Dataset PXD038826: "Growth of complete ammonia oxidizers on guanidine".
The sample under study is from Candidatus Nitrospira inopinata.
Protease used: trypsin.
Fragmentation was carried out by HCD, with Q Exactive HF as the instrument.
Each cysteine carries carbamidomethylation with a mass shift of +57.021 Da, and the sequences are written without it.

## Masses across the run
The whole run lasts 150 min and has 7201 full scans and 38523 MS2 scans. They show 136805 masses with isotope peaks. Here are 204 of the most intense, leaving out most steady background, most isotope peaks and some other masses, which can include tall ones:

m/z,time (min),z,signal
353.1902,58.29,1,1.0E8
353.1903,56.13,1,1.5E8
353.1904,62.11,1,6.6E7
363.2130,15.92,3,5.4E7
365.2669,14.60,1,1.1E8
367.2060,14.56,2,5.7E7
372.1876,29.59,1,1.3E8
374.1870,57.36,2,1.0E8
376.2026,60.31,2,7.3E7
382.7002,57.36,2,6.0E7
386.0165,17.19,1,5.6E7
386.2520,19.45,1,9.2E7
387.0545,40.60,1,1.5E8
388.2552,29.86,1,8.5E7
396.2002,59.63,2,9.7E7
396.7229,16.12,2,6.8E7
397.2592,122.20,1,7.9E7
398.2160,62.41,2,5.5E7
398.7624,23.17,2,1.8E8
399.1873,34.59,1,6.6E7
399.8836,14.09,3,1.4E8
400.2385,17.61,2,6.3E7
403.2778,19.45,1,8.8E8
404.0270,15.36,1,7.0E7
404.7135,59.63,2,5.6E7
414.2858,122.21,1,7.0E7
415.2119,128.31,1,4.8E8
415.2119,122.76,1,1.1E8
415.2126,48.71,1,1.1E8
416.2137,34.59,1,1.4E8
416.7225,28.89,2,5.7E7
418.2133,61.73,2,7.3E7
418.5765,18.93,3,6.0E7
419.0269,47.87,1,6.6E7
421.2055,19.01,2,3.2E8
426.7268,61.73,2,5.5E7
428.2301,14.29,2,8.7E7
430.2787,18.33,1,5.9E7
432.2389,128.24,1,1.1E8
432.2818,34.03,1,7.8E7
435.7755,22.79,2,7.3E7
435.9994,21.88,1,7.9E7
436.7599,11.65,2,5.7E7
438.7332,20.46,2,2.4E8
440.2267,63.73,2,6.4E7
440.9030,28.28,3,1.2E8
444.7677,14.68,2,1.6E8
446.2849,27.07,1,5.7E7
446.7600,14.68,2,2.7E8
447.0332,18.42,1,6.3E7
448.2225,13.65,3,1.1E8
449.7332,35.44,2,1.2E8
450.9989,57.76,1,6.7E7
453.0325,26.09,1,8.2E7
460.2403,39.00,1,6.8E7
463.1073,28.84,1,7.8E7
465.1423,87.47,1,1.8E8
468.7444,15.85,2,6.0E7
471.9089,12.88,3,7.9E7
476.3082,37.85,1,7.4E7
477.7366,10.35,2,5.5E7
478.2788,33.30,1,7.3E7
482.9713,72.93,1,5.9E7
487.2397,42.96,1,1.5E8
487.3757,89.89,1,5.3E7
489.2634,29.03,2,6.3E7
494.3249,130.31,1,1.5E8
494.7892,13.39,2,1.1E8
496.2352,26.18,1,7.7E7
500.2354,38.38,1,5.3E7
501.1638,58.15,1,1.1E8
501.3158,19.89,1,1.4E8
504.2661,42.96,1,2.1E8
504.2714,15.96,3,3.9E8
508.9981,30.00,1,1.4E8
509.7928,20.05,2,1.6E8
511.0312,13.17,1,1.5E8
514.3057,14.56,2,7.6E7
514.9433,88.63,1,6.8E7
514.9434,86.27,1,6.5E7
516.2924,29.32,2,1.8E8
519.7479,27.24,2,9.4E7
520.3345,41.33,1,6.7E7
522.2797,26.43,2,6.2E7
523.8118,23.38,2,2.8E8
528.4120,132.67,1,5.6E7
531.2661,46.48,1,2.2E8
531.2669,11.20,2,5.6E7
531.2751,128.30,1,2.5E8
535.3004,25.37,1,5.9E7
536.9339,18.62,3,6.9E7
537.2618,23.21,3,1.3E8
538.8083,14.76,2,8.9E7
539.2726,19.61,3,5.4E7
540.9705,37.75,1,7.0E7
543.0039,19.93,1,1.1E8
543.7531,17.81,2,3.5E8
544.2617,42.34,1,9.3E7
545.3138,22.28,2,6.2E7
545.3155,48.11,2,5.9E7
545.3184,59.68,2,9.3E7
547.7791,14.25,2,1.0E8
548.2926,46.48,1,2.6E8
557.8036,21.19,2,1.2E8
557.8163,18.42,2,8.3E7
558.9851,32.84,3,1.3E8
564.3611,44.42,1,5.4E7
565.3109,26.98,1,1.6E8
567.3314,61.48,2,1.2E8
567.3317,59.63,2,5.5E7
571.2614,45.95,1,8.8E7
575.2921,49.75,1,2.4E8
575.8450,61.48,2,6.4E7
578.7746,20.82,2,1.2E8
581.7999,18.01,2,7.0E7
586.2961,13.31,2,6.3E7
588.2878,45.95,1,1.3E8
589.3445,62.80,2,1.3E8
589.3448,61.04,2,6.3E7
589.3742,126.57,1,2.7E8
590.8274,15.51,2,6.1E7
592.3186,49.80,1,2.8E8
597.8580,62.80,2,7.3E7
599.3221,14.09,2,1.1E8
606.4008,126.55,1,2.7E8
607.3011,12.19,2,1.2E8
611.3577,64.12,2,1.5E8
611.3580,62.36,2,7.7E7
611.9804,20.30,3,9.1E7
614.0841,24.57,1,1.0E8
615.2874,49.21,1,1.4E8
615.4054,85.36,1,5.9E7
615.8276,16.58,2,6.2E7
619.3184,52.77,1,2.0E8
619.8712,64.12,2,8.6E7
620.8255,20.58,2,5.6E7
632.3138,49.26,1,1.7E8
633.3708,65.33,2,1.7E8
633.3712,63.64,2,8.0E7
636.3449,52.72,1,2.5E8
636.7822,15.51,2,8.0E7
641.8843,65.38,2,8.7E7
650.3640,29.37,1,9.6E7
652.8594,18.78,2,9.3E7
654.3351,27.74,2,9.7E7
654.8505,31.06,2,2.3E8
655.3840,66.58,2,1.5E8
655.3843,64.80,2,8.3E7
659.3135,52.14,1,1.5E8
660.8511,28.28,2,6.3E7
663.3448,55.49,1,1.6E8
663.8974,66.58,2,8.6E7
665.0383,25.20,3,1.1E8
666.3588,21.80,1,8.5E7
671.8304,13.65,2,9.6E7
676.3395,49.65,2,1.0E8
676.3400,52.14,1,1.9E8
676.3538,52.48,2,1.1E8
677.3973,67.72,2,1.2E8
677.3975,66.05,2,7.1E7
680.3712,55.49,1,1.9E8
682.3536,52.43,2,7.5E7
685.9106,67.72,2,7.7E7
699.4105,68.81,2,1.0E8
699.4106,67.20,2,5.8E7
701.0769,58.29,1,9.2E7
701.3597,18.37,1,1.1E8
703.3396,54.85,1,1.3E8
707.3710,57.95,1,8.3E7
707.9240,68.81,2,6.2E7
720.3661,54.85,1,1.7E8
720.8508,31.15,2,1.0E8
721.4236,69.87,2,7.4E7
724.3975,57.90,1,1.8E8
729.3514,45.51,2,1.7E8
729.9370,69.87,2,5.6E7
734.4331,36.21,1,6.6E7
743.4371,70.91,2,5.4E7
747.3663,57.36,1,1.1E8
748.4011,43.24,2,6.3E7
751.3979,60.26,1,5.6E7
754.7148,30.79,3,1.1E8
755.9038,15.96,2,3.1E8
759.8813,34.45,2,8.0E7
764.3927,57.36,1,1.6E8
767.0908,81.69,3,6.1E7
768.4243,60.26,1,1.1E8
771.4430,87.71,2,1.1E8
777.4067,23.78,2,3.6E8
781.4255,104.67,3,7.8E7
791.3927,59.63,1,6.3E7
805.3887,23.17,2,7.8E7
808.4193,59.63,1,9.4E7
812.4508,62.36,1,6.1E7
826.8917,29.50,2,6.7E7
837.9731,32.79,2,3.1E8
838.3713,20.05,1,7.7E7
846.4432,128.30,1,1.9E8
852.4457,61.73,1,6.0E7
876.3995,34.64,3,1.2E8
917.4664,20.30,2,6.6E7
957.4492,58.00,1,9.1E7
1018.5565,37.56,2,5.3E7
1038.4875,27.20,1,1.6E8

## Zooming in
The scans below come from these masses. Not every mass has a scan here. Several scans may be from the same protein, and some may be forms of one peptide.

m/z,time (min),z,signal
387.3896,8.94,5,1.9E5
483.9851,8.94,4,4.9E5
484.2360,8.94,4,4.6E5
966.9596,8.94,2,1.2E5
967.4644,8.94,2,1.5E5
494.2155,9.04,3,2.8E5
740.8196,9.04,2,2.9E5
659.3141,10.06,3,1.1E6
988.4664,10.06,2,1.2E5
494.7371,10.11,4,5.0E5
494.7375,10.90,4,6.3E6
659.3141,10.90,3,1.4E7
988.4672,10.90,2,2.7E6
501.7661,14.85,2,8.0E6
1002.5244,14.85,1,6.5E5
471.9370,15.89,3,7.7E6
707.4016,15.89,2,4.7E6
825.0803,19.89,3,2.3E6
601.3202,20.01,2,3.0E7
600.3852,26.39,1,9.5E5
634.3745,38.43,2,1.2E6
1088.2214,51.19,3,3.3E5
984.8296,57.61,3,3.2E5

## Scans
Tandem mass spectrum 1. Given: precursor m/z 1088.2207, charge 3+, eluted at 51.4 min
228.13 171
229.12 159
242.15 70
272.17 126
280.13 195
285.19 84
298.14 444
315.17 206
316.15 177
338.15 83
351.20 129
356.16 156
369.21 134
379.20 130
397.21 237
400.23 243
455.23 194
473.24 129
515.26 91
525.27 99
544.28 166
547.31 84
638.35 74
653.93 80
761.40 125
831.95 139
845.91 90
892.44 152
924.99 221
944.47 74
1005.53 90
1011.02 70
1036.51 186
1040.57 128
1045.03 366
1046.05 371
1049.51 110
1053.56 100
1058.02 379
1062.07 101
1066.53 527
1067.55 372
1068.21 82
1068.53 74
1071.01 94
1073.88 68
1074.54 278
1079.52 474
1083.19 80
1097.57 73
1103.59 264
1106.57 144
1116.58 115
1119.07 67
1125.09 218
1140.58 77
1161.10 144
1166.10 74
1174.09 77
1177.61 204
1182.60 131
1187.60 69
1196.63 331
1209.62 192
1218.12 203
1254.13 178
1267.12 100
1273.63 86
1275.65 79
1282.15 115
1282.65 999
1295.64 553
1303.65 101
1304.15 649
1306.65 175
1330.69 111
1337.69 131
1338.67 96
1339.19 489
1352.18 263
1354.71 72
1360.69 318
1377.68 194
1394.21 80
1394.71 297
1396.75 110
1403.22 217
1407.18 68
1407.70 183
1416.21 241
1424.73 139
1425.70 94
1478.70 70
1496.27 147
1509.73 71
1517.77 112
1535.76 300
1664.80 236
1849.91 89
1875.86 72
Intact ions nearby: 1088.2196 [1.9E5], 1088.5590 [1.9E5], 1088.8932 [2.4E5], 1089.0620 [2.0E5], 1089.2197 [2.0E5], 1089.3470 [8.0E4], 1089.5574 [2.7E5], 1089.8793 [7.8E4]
Labelled peaks: no ion series assigned
Candidate: no reliable match

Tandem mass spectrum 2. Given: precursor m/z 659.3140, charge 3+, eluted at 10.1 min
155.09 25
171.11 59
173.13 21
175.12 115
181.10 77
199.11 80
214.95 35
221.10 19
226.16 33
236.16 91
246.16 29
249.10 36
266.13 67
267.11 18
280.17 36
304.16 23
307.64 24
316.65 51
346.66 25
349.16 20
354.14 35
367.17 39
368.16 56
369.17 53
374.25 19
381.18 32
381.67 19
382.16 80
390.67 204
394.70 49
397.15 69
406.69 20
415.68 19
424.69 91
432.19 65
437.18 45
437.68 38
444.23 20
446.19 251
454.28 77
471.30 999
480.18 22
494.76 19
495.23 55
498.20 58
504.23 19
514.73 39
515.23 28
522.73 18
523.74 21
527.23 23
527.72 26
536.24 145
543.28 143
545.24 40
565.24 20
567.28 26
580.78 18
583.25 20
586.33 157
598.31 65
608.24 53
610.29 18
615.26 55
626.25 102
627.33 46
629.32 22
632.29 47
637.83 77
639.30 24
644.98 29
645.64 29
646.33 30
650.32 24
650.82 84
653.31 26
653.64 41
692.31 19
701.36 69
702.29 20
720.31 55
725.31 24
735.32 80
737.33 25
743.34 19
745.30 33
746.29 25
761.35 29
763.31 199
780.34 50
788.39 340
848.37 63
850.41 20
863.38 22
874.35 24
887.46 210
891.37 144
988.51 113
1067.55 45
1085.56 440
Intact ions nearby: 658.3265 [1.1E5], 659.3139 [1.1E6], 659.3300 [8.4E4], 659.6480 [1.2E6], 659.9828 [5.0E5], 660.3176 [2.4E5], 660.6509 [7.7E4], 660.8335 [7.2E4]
Labelled peaks:
471.30	y4
1085.56	y10
788.39	y7
446.19	b7²⁺
887.46	y8
763.31	b6
586.33	y5
536.24	b9-H2O²⁺
891.37	b7
543.28	y10²⁺
175.12	y1
988.51	y9
626.25	b5
236.16	y4²⁺
199.11	internal PT
735.32	a6
382.16	b6²⁺
181.10	internal PT-H2O
454.28	y4-NH3
701.36	y6
397.15	b3
266.13	internal QH
598.31	y11-H2O²⁺
171.11	internal PT-CO
498.20	b4
615.26	internal PTVSDD
495.23	internal TQHQ
608.24	b5-H2O
394.70	y7²⁺
1067.55	y10-H2O
437.18	b7-H2O²⁺
653.64	precursor-NH3³⁺
545.24	b9²⁺
367.17	internal HTQ
437.68	b7-NH3²⁺
249.10	internal EH-H2O
745.30	b6-H2O
226.16	internal PK
246.16	y2
653.31	precursor-H2O³⁺
746.29	b6-NH3
874.35	b7-NH3
863.38	a7
480.18	b4-H2O
444.23	y8²⁺
349.16	internal HTQ-H2O
850.41	y15-NH3²⁺
494.76	y9²⁺
504.23	internal HTQH
374.25	y3
267.11	internal EH
Candidate: [Carbamyl]-SEHTQHQPTVSDDPKAR
Certainty: 90%

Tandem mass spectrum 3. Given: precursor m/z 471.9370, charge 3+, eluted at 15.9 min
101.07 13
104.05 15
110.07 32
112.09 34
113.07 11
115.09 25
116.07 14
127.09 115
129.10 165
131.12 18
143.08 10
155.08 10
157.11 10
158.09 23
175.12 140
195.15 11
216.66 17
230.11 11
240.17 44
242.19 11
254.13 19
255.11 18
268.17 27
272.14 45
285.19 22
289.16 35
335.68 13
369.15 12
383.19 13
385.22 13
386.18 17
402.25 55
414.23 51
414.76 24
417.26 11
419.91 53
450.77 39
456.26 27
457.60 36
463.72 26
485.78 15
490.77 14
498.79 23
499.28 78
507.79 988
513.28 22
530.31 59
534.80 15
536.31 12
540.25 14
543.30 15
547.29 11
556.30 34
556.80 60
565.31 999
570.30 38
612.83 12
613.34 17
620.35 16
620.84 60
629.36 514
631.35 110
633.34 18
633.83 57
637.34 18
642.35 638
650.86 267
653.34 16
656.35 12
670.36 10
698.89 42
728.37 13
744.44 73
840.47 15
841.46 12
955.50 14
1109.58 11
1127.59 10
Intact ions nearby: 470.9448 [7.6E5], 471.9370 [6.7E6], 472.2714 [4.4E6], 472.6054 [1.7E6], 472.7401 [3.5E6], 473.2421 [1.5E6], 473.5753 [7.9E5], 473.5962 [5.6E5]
Labelled peaks:
565.31	y9²⁺
507.79	y8²⁺
629.36	y10²⁺
129.10	a1
175.12	y1
631.35	y5
499.28	y8-NH3²⁺
744.44	y6
620.84	y10-NH3²⁺
556.80	y9-NH3²⁺
530.31	y4
402.25	y3
419.91	y10³⁺
272.14	y2-NH3
450.77	y7²⁺
289.16	y2
112.09	imm(R-NH3)
556.30	y9-H2O²⁺
268.17	b2-NH3
158.09	y1-NH3
498.79	y8-H2O²⁺
285.19	b2
513.28	y4-NH3
613.34	y5-H2O
386.18	internal DNR
653.34	b5-NH3
620.35	b10²⁺
101.07	imm(Q)
385.22	y3-NH3
383.19	b3-NH3
335.68	b5²⁺
230.11	internal TQ
157.11	y1-H2O
670.36	b5
Candidate: [Carbamyl]-IKDNRITQINR
Certainty: 45%
Competing matches: IK[Carbamyl]DNRITQINR (45%)

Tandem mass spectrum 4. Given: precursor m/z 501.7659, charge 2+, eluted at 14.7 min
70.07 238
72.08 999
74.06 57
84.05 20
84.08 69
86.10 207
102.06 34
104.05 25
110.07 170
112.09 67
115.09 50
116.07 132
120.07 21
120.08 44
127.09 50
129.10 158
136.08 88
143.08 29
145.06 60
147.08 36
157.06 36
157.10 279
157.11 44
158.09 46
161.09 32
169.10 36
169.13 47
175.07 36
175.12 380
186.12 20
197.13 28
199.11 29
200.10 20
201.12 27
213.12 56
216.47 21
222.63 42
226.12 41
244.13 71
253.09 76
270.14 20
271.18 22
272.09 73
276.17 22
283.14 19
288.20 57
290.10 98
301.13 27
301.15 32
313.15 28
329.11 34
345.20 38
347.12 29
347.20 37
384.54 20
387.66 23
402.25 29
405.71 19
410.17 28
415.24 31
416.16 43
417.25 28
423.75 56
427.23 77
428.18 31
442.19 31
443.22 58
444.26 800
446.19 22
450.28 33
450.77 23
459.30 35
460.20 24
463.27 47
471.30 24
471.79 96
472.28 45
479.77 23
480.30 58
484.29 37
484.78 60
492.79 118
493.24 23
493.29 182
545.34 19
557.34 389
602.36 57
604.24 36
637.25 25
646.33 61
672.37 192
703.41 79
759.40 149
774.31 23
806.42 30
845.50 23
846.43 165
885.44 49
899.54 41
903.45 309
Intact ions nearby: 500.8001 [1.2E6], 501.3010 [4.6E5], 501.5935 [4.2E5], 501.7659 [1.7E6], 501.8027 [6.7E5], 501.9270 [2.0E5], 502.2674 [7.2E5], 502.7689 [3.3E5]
Labelled peaks:
72.08	imm(V)
444.26	y4
557.34	y5
175.12	y1
903.45	y9
157.10	b2
70.07	imm(P)
86.10	imm(L/I)
672.37	y6
846.43	y8
129.10	a2
759.40	y7
290.10	internal SSD
427.23	y4-NH3
272.09	internal SSD-H2O
244.13	b3
112.09	imm(R-NH3)
145.06	internal GS
443.22	y9-H2O²⁺
74.06	imm(T)
885.44	y9-H2O
158.09	y1-NH3
157.11	y1-H2O
226.12	b3-H2O
347.20	y3
147.08	internal SS-CO
169.10	internal PA
175.07	internal SS
157.06	internal SS-H2O
428.18	b5-H2O
347.12	internal GSSD
313.15	b4-H2O
276.17	y2
446.19	b5
270.14	internal PAT
Candidate: VGSSDLPATR
Certainty: 99%

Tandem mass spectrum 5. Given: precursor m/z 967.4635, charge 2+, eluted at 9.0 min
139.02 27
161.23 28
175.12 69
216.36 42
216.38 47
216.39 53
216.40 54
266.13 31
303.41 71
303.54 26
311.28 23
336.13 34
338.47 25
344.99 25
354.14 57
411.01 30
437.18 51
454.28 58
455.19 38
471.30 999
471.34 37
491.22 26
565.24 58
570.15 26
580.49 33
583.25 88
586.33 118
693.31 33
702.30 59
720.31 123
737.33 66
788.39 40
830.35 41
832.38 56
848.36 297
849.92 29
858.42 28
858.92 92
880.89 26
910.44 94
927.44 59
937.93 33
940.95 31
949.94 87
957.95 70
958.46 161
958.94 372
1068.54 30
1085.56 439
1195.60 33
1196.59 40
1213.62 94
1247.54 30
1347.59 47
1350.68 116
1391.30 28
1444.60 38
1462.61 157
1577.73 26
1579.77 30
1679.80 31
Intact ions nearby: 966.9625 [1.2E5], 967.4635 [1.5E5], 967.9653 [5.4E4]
Labelled peaks:
471.30	y4
1085.56	y10
848.36	b7
958.46	precursor-NH3²⁺
1462.61	b13
720.31	b6
586.33	y5
1350.68	y12
1213.62	y11
858.92	y15²⁺
583.25	b5
957.95	precursor-H2O²⁺
175.12	y1
702.30	b6-H2O
454.28	y4-NH3
565.24	b5-H2O
354.14	b3
437.18	b4-H2O
1347.59	b12
830.35	b7-H2O
788.39	y7
1196.59	y11-NH3
455.19	b4
1444.60	b13-H2O
336.13	b3-H2O
266.13	internal QH
1068.54	y10-NH3
849.92	y15-H2O²⁺
Candidate: SEHTQHQPTVSDDPKAR at M+1
Certainty: 99%

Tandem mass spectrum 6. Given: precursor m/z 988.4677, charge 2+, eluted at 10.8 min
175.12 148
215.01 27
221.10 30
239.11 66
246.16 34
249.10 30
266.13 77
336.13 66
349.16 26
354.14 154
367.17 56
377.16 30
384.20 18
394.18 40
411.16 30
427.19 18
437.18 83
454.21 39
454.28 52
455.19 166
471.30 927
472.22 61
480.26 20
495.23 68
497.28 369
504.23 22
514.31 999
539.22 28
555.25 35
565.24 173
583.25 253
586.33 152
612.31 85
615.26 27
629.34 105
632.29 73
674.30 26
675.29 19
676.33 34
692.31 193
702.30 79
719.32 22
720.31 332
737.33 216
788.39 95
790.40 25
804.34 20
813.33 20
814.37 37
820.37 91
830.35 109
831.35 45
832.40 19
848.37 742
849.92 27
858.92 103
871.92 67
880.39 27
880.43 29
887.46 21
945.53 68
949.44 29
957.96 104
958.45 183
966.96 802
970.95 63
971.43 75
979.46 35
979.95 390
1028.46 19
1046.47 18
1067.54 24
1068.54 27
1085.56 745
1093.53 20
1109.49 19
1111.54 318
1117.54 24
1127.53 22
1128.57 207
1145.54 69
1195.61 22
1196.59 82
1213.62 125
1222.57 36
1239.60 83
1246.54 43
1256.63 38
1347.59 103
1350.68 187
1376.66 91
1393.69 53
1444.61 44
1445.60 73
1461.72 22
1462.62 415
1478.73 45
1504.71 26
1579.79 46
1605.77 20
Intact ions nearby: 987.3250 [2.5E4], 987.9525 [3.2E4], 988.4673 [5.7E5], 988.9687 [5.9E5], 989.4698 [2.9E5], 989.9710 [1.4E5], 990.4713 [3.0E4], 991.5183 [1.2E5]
Labelled peaks:
514.31	y4
848.37	b7
1462.62	b13
979.95	precursor-NH3²⁺
497.28	y4-NH3
720.31	b6
1111.54	y10-NH3
583.25	b5
1128.57	y10
692.31	a6
565.24	b5-H2O
455.19	b4
354.14	b3
175.12	y1
830.35	b7-H2O
629.34	y5
1347.59	b12
1376.66	y12-NH3
820.37	a7
612.31	y5-NH3
437.18	b4-H2O
1239.60	y11-NH3
702.30	b6-H2O
266.13	internal QH
1445.60	b13-NH3
1145.54	b10
495.23	internal TQHQ
871.92	y15-NH3²⁺
239.11	internal HT
336.13	b3-H2O
367.17	internal HTQ
1393.69	y12
831.35	b7-NH3
1444.61	b13-H2O
394.18	internal QHQ
1256.63	y11
814.37	y7-NH3
555.25	a5
979.46	precursor-H2O²⁺
246.16	y2
221.10	internal HT-H2O
880.43	y15²⁺
615.26	internal PTVSDD
1504.71	y13-NH3
674.30	b12²⁺
349.16	internal HTQ-H2O
1117.54	a10
1127.53	b10-H2O
504.23	internal HTQH
1605.77	y14-NH3
1028.46	b9-H2O
427.19	a4
1046.47	b9
Candidate: SEHTQHQPTVSDDPK[Carbamyl]AR
Certainty: 85%

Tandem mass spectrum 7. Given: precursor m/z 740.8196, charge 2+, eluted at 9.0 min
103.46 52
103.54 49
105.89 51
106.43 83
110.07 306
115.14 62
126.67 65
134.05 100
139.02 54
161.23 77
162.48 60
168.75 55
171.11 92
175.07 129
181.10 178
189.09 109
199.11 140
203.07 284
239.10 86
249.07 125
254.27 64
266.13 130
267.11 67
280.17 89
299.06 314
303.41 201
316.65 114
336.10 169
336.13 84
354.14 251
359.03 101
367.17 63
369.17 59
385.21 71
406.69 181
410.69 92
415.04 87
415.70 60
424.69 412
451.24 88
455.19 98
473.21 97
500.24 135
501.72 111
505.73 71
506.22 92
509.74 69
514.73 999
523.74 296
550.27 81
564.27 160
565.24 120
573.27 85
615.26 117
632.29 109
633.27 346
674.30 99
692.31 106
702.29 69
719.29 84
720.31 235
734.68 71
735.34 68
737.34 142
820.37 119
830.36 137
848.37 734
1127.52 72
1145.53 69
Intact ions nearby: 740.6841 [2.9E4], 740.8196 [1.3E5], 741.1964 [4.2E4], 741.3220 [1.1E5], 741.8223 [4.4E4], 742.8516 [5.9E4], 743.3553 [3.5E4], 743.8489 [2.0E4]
Compared with scan 6, the neutral mass is about 495.30 Da lighter. Recurring here: scan 6's b3, b4, b6, b7, b10 and b12²⁺. Moved by the same mass: that scan's y5 to 134.05 (y1 here), y10 to 633.27 (y6 here).
Labelled peaks:
514.73	b9-H2O²⁺
848.37	b7
424.69	b7²⁺
633.27	y6
110.07	imm(H)
523.74	b9²⁺
203.07	internal SD
354.14	b3
720.31	b6
181.10	internal PT-H2O
336.10	y3
564.27	b10-H2O²⁺
199.11	internal PT
830.36	b7-H2O
500.24	internal PTVSD
266.13	internal QH
175.07	internal SD-CO
249.07	y2
565.24	b5-H2O
820.37	a7
615.26	y6-H2O
189.09	a2
692.31	a6
134.05	y1
674.30	b12²⁺
455.19	b4
473.21	b8²⁺
171.11	internal PT-CO
573.27	b10²⁺
336.13	b3-H2O
385.21	internal PTVS
1145.53	b10
702.29	b6-H2O
267.11	internal EH
367.17	internal HTQ
Candidate: SEHTQHQPTVSDD
Certainty: 99%

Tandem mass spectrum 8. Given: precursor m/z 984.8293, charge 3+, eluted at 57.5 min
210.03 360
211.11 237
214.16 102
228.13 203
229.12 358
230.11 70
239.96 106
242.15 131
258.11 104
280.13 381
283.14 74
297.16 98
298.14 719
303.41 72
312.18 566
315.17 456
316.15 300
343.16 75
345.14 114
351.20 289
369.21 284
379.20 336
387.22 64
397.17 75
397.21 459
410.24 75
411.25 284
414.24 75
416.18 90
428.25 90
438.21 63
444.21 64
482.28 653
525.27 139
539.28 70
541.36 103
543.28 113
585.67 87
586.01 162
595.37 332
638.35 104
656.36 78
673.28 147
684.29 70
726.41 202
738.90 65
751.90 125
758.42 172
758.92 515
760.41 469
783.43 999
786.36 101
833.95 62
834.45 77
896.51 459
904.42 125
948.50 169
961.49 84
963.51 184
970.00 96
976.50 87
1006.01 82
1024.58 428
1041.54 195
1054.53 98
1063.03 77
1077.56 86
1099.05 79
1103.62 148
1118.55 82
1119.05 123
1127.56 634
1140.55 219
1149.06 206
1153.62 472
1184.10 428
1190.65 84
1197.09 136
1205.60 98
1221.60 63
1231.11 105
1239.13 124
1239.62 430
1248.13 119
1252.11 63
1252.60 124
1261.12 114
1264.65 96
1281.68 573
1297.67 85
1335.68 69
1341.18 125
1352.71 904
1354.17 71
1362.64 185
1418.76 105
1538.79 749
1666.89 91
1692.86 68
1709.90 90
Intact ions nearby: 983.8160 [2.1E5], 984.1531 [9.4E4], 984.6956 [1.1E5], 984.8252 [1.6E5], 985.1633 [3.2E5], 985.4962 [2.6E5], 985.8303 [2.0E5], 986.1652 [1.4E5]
Labelled peaks: no ion series assigned
Candidate: no reliable match

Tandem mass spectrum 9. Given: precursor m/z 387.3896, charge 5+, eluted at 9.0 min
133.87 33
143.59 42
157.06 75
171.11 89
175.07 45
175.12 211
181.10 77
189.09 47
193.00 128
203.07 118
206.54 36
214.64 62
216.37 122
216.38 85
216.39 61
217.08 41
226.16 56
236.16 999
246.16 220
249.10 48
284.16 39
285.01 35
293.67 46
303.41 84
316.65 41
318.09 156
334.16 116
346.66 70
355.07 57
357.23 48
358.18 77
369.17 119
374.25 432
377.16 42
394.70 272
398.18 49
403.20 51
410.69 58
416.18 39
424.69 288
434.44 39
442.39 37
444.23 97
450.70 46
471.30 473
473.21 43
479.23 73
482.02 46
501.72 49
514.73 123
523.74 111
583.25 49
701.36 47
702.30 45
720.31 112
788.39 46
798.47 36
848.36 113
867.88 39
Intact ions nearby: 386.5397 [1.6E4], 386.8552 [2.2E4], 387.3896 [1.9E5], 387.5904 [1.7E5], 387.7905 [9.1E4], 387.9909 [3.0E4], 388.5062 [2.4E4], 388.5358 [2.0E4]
Against scan 2, the neutral mass is about 43.01 Da lighter. Recurring here: that scan's y2, y3, y4, y4²⁺, y6, y7, y7²⁺ and y8²⁺. Shifted by that mass, divided by the ion's charge: scan 2's b5 to 583.25, b6 to 720.31, b7 to 848.36, b7²⁺ to 424.69, b9²⁺ to 523.74.
Labelled peaks:
236.16	y4²⁺
471.30	y4
374.25	y3
424.69	b7²⁺
394.70	y7²⁺
246.16	y2
175.12	y1
318.09	internal SDD
514.73	b9-H2O²⁺
203.07	internal SD
848.36	b7
720.31	b6
523.74	b9²⁺
444.23	y8²⁺
226.16	internal PK
583.25	b5
357.23	y3-NH3
701.36	y6
189.09	a2
293.67	y5²⁺
788.39	y7
175.07	internal SD-CO
702.30	b6-H2O
473.21	b8²⁺
217.08	b2
Candidate: SEHTQHQPTVSDDPKAR
Certainty: 99%

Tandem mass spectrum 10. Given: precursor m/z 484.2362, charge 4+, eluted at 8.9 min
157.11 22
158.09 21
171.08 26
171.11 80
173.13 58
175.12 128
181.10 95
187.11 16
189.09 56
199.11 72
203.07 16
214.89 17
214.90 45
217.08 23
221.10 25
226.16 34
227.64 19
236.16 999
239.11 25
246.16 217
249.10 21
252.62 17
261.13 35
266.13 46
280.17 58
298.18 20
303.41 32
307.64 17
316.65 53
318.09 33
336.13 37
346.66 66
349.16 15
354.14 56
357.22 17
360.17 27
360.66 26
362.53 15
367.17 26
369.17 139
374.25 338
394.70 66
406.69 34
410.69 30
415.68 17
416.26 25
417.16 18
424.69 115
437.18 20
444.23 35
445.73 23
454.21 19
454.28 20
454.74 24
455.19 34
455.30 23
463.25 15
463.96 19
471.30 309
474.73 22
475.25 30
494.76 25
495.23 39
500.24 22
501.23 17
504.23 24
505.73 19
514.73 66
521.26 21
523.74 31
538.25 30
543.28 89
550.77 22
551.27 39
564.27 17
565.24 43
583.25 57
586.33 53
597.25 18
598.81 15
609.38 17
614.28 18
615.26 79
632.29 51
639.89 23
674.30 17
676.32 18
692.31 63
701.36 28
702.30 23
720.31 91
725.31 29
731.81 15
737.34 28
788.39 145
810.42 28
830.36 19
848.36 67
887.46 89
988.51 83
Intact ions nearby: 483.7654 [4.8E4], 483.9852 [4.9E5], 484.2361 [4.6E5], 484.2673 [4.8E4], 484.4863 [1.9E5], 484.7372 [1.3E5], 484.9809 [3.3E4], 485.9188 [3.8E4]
Labelled peaks:
236.16	y4²⁺
374.25	y3
471.30	y4
246.16	y2
788.39	y7
175.12	y1
424.69	b7²⁺
181.10	internal PT-H2O
720.31	b6
543.28	y10²⁺
887.46	y8
988.51	y9
171.11	internal PT-CO
615.26	internal PTVSDD
199.11	internal PT
848.36	b7
514.73	b9-H2O²⁺
394.70	y7²⁺
692.31	a6
280.17	internal PTV-H2O
583.25	b5
189.09	a2
354.14	b3
586.33	y5
266.13	internal QH
565.24	b5-H2O
495.23	internal TQHQ
336.13	b3-H2O
444.23	y8²⁺
226.16	internal PK
455.19	b4
318.09	internal SDD
523.74	b9²⁺
701.36	y6
360.66	b6²⁺
367.17	internal HTQ
494.76	y9²⁺
221.10	internal HT-H2O
239.11	internal HT
504.23	internal HTQH
217.08	b2
702.30	b6-H2O
500.24	internal PTVSD
157.11	y1-H2O
158.09	y1-NH3
298.18	internal PTV
437.18	b4-H2O
454.28	y4-NH3
830.36	b7-H2O
227.64	y4-NH3²⁺
417.16	internal VSDD
674.30	b12²⁺
564.27	b10-H2O²⁺
415.68	b7-H2O²⁺
357.22	y3-NH3
187.11	internal VS
203.07	internal SD
349.16	internal HTQ-H2O
362.53	y10³⁺
731.81	b13²⁺
Candidate: SEHTQHQPTVSDDPKAR at M+1
Certainty: 99%

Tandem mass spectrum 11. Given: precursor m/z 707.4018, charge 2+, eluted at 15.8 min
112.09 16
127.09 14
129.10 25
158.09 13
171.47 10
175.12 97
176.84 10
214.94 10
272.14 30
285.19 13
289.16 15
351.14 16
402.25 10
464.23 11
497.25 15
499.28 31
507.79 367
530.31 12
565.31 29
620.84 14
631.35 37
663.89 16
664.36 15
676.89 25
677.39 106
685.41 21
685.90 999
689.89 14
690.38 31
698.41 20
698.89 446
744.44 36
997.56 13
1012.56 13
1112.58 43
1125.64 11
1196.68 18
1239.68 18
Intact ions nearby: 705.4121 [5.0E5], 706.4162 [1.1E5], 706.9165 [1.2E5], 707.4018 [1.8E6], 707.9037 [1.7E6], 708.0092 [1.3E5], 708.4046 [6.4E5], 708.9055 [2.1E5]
Labelled peaks:
698.89	precursor-NH3²⁺
507.79	y8²⁺
175.12	y1
1112.58	y9-NH3
631.35	y5
744.44	y6
499.28	y8-NH3²⁺
272.14	y2-NH3
565.31	y9²⁺
1239.68	b10
112.09	imm(R-NH3)
289.16	y2
997.56	y8-NH3
1012.56	b8
158.09	y1-NH3
285.19	b2
530.31	y4
1125.64	b9
402.25	y3
Candidate: IK[Carbamyl]DNRITQINR
Certainty: 60%
Competing matches: [Carbamyl]-IKDNRITQINR (30%)

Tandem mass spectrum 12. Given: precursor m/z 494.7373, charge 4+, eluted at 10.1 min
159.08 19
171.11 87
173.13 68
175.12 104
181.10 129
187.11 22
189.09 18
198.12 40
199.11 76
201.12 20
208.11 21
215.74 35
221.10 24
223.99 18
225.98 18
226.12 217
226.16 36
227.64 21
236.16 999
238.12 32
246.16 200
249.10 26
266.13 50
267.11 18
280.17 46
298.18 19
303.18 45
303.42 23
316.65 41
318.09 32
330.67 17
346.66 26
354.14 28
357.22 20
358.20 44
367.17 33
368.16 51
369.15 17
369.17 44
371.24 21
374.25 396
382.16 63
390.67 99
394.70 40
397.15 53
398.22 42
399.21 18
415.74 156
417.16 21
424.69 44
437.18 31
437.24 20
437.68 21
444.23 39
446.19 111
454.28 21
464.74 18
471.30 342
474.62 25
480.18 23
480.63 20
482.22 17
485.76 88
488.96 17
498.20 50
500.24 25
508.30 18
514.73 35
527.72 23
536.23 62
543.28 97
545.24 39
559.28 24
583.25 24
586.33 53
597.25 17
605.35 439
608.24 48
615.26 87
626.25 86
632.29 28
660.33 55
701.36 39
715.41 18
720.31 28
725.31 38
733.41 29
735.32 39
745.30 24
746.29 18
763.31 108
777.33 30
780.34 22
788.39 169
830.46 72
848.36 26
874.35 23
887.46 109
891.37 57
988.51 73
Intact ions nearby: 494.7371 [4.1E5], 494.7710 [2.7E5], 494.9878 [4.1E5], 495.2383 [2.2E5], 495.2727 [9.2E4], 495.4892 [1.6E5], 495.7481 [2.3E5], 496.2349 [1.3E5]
Same neutral mass as scan 2, at another charge and at about the same time. Shared peaks include that scan's y5, y6, y7, y7²⁺, y8, y8²⁺, y9 and y10²⁺.
Labelled peaks:
236.16	y4²⁺
374.25	y3
471.30	y4
226.12	internal QP
246.16	y2
788.39	y7
181.10	internal PT-H2O
446.19	b7²⁺
887.46	y8
763.31	b6
175.12	y1
543.28	y10²⁺
171.11	internal PT-CO
615.26	internal PTVSDD
626.25	b5
199.11	internal PT
988.51	y9
173.13	internal TV-CO
382.16	b6²⁺
536.23	b9-H2O²⁺
891.37	b7
397.15	b3
586.33	y5
266.13	internal QH
498.20	b4
608.24	b5-H2O
280.17	internal PTV-H2O
394.70	y7²⁺
198.12	internal QP-CO
444.23	y8²⁺
735.32	a6
545.24	b9²⁺
701.36	y6
226.16	internal PK
367.17	internal HTQ
318.09	internal SDD
437.18	b7-H2O²⁺
249.10	internal EH-H2O
500.24	internal PTVSD
745.30	b6-H2O
874.35	b7-NH3
480.18	b4-H2O
187.11	internal VS
437.68	b7-NH3²⁺
227.64	y4-NH3²⁺
417.16	internal VSDD
454.28	y4-NH3
201.12	internal TV
357.22	y3-NH3
298.18	internal PTV
267.11	internal EH
369.15	a3
Candidate: [Carbamyl]-SEHTQHQPTVSDDPKAR
Certainty: 85%

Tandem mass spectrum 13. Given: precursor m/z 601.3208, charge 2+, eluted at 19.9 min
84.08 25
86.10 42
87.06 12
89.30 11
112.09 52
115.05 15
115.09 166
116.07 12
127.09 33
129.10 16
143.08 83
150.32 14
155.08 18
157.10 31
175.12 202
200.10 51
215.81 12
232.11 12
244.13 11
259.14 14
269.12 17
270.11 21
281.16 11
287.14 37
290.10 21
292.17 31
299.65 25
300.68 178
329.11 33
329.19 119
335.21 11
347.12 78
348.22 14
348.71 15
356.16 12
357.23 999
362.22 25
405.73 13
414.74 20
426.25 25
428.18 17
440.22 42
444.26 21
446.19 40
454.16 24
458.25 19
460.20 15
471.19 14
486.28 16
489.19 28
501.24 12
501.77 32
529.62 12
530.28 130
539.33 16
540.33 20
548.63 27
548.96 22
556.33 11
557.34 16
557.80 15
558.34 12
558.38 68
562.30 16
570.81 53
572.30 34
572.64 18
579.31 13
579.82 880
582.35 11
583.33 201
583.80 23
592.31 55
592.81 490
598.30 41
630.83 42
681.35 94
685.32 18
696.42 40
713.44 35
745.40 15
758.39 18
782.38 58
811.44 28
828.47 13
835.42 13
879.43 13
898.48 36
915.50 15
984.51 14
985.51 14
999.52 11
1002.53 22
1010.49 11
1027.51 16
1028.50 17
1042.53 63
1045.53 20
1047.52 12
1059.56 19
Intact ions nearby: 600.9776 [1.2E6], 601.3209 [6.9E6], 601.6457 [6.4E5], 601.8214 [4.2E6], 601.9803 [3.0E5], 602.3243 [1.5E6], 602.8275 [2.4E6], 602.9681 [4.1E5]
Labelled peaks:
357.23	y6²⁺
592.81	precursor-NH3²⁺
175.12	y1
583.33	y5-NH3
300.68	y5²⁺
115.09	a1
530.28	y10²⁺
329.19	internal ATR
143.08	b1
347.12	internal GSSD
1042.53	y10-NH3
592.31	precursor-H2O²⁺
112.09	imm(R-NH3)
200.10	b2
86.10	imm(L/I)
696.42	y6-NH3
287.14	b3
898.48	y8-NH3
713.44	y6
501.77	y9²⁺
292.17	y5-NH3²⁺
811.44	y7-NH3
489.19	b5
426.25	internal PATR
1002.53	y9
290.10	internal SSD
414.74	y7²⁺
1059.56	y10
458.25	y8²⁺
269.12	b3-H2O
1027.51	b10
486.28	y4-NH3
348.71	y6-NH3²⁺
915.50	y8
471.19	b5-H2O
348.22	y6-H2O²⁺
259.14	a3
985.51	y9-NH3
405.73	y7-H2O²⁺
828.47	y7
356.16	b4-H2O
582.35	y5-H2O
999.52	a10
1010.49	b10-NH3
Candidate: [Carbamyl]-VGSSDLPATRR
Certainty: 85%

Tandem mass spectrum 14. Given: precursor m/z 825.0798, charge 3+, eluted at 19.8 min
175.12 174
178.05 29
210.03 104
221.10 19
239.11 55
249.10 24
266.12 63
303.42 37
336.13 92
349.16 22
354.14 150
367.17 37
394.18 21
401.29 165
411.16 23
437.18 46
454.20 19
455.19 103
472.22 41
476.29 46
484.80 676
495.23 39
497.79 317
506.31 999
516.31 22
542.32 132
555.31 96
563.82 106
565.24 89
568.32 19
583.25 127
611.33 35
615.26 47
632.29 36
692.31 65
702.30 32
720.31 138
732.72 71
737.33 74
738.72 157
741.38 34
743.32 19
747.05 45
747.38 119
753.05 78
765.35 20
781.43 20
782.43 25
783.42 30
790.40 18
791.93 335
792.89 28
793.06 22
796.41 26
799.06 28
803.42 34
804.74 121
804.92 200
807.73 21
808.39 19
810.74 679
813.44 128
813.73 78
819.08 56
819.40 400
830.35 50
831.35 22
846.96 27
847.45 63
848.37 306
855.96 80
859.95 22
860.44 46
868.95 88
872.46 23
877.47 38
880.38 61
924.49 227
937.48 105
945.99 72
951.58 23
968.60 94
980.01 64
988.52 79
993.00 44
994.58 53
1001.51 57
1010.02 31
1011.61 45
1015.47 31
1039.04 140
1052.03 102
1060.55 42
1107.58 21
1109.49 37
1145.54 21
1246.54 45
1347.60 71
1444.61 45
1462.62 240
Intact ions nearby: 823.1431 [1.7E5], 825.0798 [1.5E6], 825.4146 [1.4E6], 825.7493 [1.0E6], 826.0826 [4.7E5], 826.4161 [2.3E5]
Relative to scan 6, the neutral mass is about 497.30 Da heavier. Shared peaks include scan 6's b4, b5, b6, b7, b10, b12, b13 and y1. Shifted by that mass: scan 6's y4 to 1011.61 (y8 here).
Labelled peaks:
506.31	y8²⁺
819.40	precursor-NH3³⁺
497.79	y8-NH3²⁺
848.37	b7
1462.62	b13
804.92	y14-NH3²⁺
175.12	y1
401.29	y3
354.14	b3
720.31	b6
813.44	y14²⁺
583.25	b5
563.82	y9²⁺
937.48	y16-NH3²⁺
455.19	b4
1052.03	y18-NH3²⁺
555.31	y9-NH3²⁺
336.13	b3-H2O
565.24	b5-H2O
868.95	y15-NH3²⁺
753.05	y19³⁺
945.99	y16²⁺
1347.60	b12
692.31	a6
266.12	internal QH
1001.51	y17-NH3²⁺
819.08	precursor-H2O³⁺
239.11	internal HT
994.58	y8-NH3
830.35	b7-H2O
615.26	internal PTVSDD
437.18	b4-H2O
1011.61	y8
1444.61	b13-H2O
1060.55	y18²⁺
495.23	internal TQHQ
877.47	y15²⁺
367.17	internal HTQ
611.33	internal PK[Carbamyl]ARD
702.30	b6-H2O
1010.02	y17²⁺
349.16	internal HTQ-H2O
516.31	y4
831.35	b7-NH3
394.18	internal QHQ
1145.54	b10
221.10	internal HT-H2O
Candidate: SEHTQHQPTVSDDPK[Carbamyl]ARDLLR
Certainty: 80%

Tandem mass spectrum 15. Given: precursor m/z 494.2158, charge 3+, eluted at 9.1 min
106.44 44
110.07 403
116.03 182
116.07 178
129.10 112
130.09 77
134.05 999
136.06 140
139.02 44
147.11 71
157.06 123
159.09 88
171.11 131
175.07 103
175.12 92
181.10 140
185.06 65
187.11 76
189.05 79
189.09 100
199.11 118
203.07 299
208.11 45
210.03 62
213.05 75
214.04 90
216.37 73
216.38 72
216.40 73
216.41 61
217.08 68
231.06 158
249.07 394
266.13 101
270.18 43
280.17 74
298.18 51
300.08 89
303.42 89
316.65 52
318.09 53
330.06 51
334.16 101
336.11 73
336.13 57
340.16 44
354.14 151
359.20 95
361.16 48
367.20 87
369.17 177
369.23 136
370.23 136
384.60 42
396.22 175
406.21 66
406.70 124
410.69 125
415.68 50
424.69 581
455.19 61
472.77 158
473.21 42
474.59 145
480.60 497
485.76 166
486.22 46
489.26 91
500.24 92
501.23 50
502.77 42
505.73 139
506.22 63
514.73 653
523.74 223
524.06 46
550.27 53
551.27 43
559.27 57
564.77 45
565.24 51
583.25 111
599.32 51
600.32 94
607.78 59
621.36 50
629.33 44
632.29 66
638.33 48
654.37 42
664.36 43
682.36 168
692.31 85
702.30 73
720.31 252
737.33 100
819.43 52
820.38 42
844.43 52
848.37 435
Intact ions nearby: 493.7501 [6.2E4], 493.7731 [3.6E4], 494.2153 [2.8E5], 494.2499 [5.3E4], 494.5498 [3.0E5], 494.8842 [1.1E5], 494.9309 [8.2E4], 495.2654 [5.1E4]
Same neutral mass as scan 7, in a different charge state and at about the same time. Recurring here: scan 7's b6, b7, b7²⁺, b8²⁺, b9²⁺, y1, y2 and y3.
Labelled peaks:
134.05	y1
514.73	b9-H2O²⁺
424.69	b7²⁺
848.37	b7
110.07	imm(H)
249.07	y2
203.07	internal SD
720.31	b6
523.74	b9²⁺
116.03	y1-H2O
231.06	y2-H2O
354.14	b3
181.10	internal PT-H2O
171.11	internal PT-CO
199.11	internal PT
583.25	b5
175.07	internal SD-CO
266.13	internal QH
189.09	a2
500.24	internal PTVSD
692.31	a6
187.11	internal VS
280.17	internal PTV-H2O
336.11	y3
702.30	b6-H2O
217.08	b2
185.06	internal SD-H2O
455.19	b4
607.78	b11-H2O²⁺
336.13	b3-H2O
318.09	y3-H2O
298.18	internal PTV
565.24	b5-H2O
415.68	b7-H2O²⁺
473.21	b8²⁺
820.38	a7
Candidate: SEHTQHQPTVSDD
Certainty: 99%

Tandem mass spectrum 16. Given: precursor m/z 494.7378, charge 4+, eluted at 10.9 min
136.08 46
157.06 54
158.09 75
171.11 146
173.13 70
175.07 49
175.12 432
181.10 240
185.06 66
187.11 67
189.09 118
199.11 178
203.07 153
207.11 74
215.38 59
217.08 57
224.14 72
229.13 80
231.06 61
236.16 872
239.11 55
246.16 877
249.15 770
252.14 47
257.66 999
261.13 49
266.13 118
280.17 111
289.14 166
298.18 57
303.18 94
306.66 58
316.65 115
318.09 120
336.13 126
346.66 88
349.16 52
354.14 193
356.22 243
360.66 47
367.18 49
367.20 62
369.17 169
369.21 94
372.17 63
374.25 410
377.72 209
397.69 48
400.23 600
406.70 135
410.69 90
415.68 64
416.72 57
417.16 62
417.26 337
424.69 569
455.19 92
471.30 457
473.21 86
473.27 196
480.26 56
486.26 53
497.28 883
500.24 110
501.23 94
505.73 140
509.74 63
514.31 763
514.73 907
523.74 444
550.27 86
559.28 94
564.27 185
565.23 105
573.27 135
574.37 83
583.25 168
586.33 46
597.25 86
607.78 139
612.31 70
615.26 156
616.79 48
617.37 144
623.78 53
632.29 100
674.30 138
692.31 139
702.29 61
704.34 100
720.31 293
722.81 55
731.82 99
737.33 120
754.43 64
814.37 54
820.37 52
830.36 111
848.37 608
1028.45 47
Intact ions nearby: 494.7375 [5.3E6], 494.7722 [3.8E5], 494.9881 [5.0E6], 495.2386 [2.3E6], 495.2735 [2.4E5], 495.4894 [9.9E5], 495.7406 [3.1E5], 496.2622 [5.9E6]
The same neutral mass as scan 6, at another charge and at about the same time. The peaks in common include scan 6's b4, b5, b6, b7, b12²⁺, y1, y2 and y4.
Labelled peaks:
257.66	y4²⁺
514.73	b9-H2O²⁺
497.28	y4-NH3
246.16	y2
249.15	y4-NH3²⁺
514.31	y4
848.37	b7
400.23	y3-NH3
424.69	b7²⁺
523.74	b9²⁺
175.12	y1
417.26	y3
720.31	b6
181.10	internal PT-H2O
354.14	b3
564.27	b10-H2O²⁺
199.11	internal PT
583.25	b5
615.26	internal PTVSDD
203.07	internal SD
171.11	internal PT-CO
692.31	a6
607.78	b11-H2O²⁺
674.30	b12²⁺
573.27	b10²⁺
336.13	b3-H2O
318.09	internal SDD
266.13	internal QH
189.09	a2
830.36	b7-H2O
280.17	internal PTV-H2O
500.24	internal PTVSD
565.23	b5-H2O
731.82	b13²⁺
455.19	b4
473.21	b8²⁺
229.13	y2-NH3
158.09	y1-NH3
612.31	y5-NH3
187.11	internal VS
185.06	internal SD-H2O
415.68	b7-H2O²⁺
417.16	internal VSDD
231.06	internal DD
702.29	b6-H2O
306.66	y5-NH3²⁺
298.18	internal PTV
217.08	b2
239.11	internal HT
722.81	b13-H2O²⁺
814.37	y7-NH3
349.16	internal HTQ-H2O
820.37	a7
367.18	internal HTQ
175.07	internal SD-CO
616.79	b11²⁺
1028.45	b9-H2O
360.66	b6²⁺
Candidate: SEHTQHQPTVSDDPK[Carbamyl]AR
Certainty: 90%

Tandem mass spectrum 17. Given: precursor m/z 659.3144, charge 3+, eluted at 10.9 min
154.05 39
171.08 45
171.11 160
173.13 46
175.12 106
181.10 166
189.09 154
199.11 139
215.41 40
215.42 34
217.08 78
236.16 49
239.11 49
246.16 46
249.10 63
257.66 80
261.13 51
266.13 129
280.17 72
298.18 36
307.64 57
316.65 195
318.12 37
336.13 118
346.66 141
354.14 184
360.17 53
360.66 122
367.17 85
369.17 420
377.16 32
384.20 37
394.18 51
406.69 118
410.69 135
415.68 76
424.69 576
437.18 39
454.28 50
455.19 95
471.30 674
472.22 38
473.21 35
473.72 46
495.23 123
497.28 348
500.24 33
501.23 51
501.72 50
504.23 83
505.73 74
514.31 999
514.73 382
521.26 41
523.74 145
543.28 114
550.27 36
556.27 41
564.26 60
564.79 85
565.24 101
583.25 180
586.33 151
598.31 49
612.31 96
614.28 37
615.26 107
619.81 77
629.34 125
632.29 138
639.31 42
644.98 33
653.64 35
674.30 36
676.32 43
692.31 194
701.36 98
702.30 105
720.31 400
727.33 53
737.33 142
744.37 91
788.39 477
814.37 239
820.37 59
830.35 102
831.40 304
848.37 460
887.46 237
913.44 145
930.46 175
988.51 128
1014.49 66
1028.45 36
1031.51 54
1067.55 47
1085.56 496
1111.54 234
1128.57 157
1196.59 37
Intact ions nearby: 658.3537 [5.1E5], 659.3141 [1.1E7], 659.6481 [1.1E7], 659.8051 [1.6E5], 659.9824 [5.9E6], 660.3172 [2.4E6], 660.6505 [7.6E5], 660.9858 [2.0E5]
The same neutral mass as scan 6, at another charge and at about the same time. Recurring here: that scan's b6, b7, b12²⁺, y1, y2, y4, y5 and y10.
Labelled peaks:
514.31	y4
424.69	b7²⁺
848.37	b7
720.31	b6
514.73	b9-H2O²⁺
497.28	y4-NH3
831.40	y7
814.37	y7-NH3
1111.54	y10-NH3
692.31	a6
354.14	b3
583.25	b5
930.46	y8
181.10	internal PT-H2O
171.11	internal PT-CO
1128.57	y10
189.09	a2
913.44	y8-NH3
523.74	b9²⁺
199.11	internal PT
266.13	internal QH
629.34	y5
495.23	internal TQHQ
360.66	b6²⁺
336.13	b3-H2O
615.26	internal PTVSDD
175.12	y1
702.30	b6-H2O
830.35	b7-H2O
565.24	b5-H2O
612.31	y5-NH3
455.19	b4
744.37	y6
367.17	internal HTQ
564.79	y10²⁺
504.23	internal HTQH
257.66	y4²⁺
217.08	b2
619.81	y11-H2O²⁺
415.68	b7-H2O²⁺
280.17	internal PTV-H2O
1014.49	y9-NH3
564.26	b10-H2O²⁺
820.37	a7
1031.51	y9
727.33	y6-NH3
394.18	internal QHQ
239.11	internal HT
246.16	y2
556.27	y10-NH3²⁺
437.18	b4-H2O
1028.45	b9-H2O
674.30	b12²⁺
298.18	internal PTV
653.64	precursor-NH3³⁺
473.21	b8²⁺
500.24	internal PTVSD
Candidate: SEHTQHQPTVSDDPK[Carbamyl]AR
Certainty: 90%

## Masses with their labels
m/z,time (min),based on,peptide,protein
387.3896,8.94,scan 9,SEHTQHQPTVSDDPKAR,DUF3386 family protein (A0A0S4KXS5)
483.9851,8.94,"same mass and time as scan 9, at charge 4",SEHTQHQPTVSDDPKAR,DUF3386 family protein (A0A0S4KXS5)
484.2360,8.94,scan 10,SEHTQHQPTVSDDPKAR at M+1,DUF3386 family protein (A0A0S4KXS5)
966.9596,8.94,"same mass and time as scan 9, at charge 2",SEHTQHQPTVSDDPKAR,DUF3386 family protein (A0A0S4KXS5)
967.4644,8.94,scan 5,SEHTQHQPTVSDDPKAR at M+1,DUF3386 family protein (A0A0S4KXS5)
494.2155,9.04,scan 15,SEHTQHQPTVSDD,DUF3386 family protein (A0A0S4KXS5)
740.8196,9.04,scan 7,SEHTQHQPTVSDD,DUF3386 family protein (A0A0S4KXS5)
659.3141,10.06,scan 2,[Carbamyl]-SEHTQHQPTVSDDPKAR,DUF3386 family protein (A0A0S4KXS5)
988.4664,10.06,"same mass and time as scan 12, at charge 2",[Carbamyl]-SEHTQHQPTVSDDPKAR,DUF3386 family protein (A0A0S4KXS5)
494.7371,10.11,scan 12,[Carbamyl]-SEHTQHQPTVSDDPKAR,DUF3386 family protein (A0A0S4KXS5)
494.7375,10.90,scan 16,SEHTQHQPTVSDDPK[Carbamyl]AR,DUF3386 family protein (A0A0S4KXS5)
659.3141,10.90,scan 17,SEHTQHQPTVSDDPK[Carbamyl]AR,DUF3386 family protein (A0A0S4KXS5)
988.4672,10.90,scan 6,SEHTQHQPTVSDDPK[Carbamyl]AR,DUF3386 family protein (A0A0S4KXS5)
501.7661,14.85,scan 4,VGSSDLPATR,DUF3386 family protein (A0A0S4KXS5)
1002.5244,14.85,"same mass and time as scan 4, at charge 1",VGSSDLPATR,DUF3386 family protein (A0A0S4KXS5)
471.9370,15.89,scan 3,[Carbamyl]-IKDNRITQINR (site uncertain),DUF3386 family protein (A0A0S4KXS5)
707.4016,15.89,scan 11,IK[Carbamyl]DNRITQINR (site uncertain),DUF3386 family protein (A0A0S4KXS5)
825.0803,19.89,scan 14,SEHTQHQPTVSDDPK[Carbamyl]ARDLLR (uncertain),"DUF3386 family protein (A0A0S4KXS5), if the peptide is right"
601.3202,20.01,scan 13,[Carbamyl]-VGSSDLPATRR,DUF3386 family protein (A0A0S4KXS5)
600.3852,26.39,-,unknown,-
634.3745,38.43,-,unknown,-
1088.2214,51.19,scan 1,unknown,-
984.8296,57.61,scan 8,unknown,-

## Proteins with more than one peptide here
- Scans 2, 3, 4, 5, 6, 7, 9, 10, 11, 12, 13, 15, 16 and 17: 5 peptides of DUF3386 family protein (NITINOP_3026, A0A0S4KXS5, Candidatus Nitrospira). These scans cover residues 2-18, 125-135 and 192-202 of its 224 residues. Scan 14 may belong here too.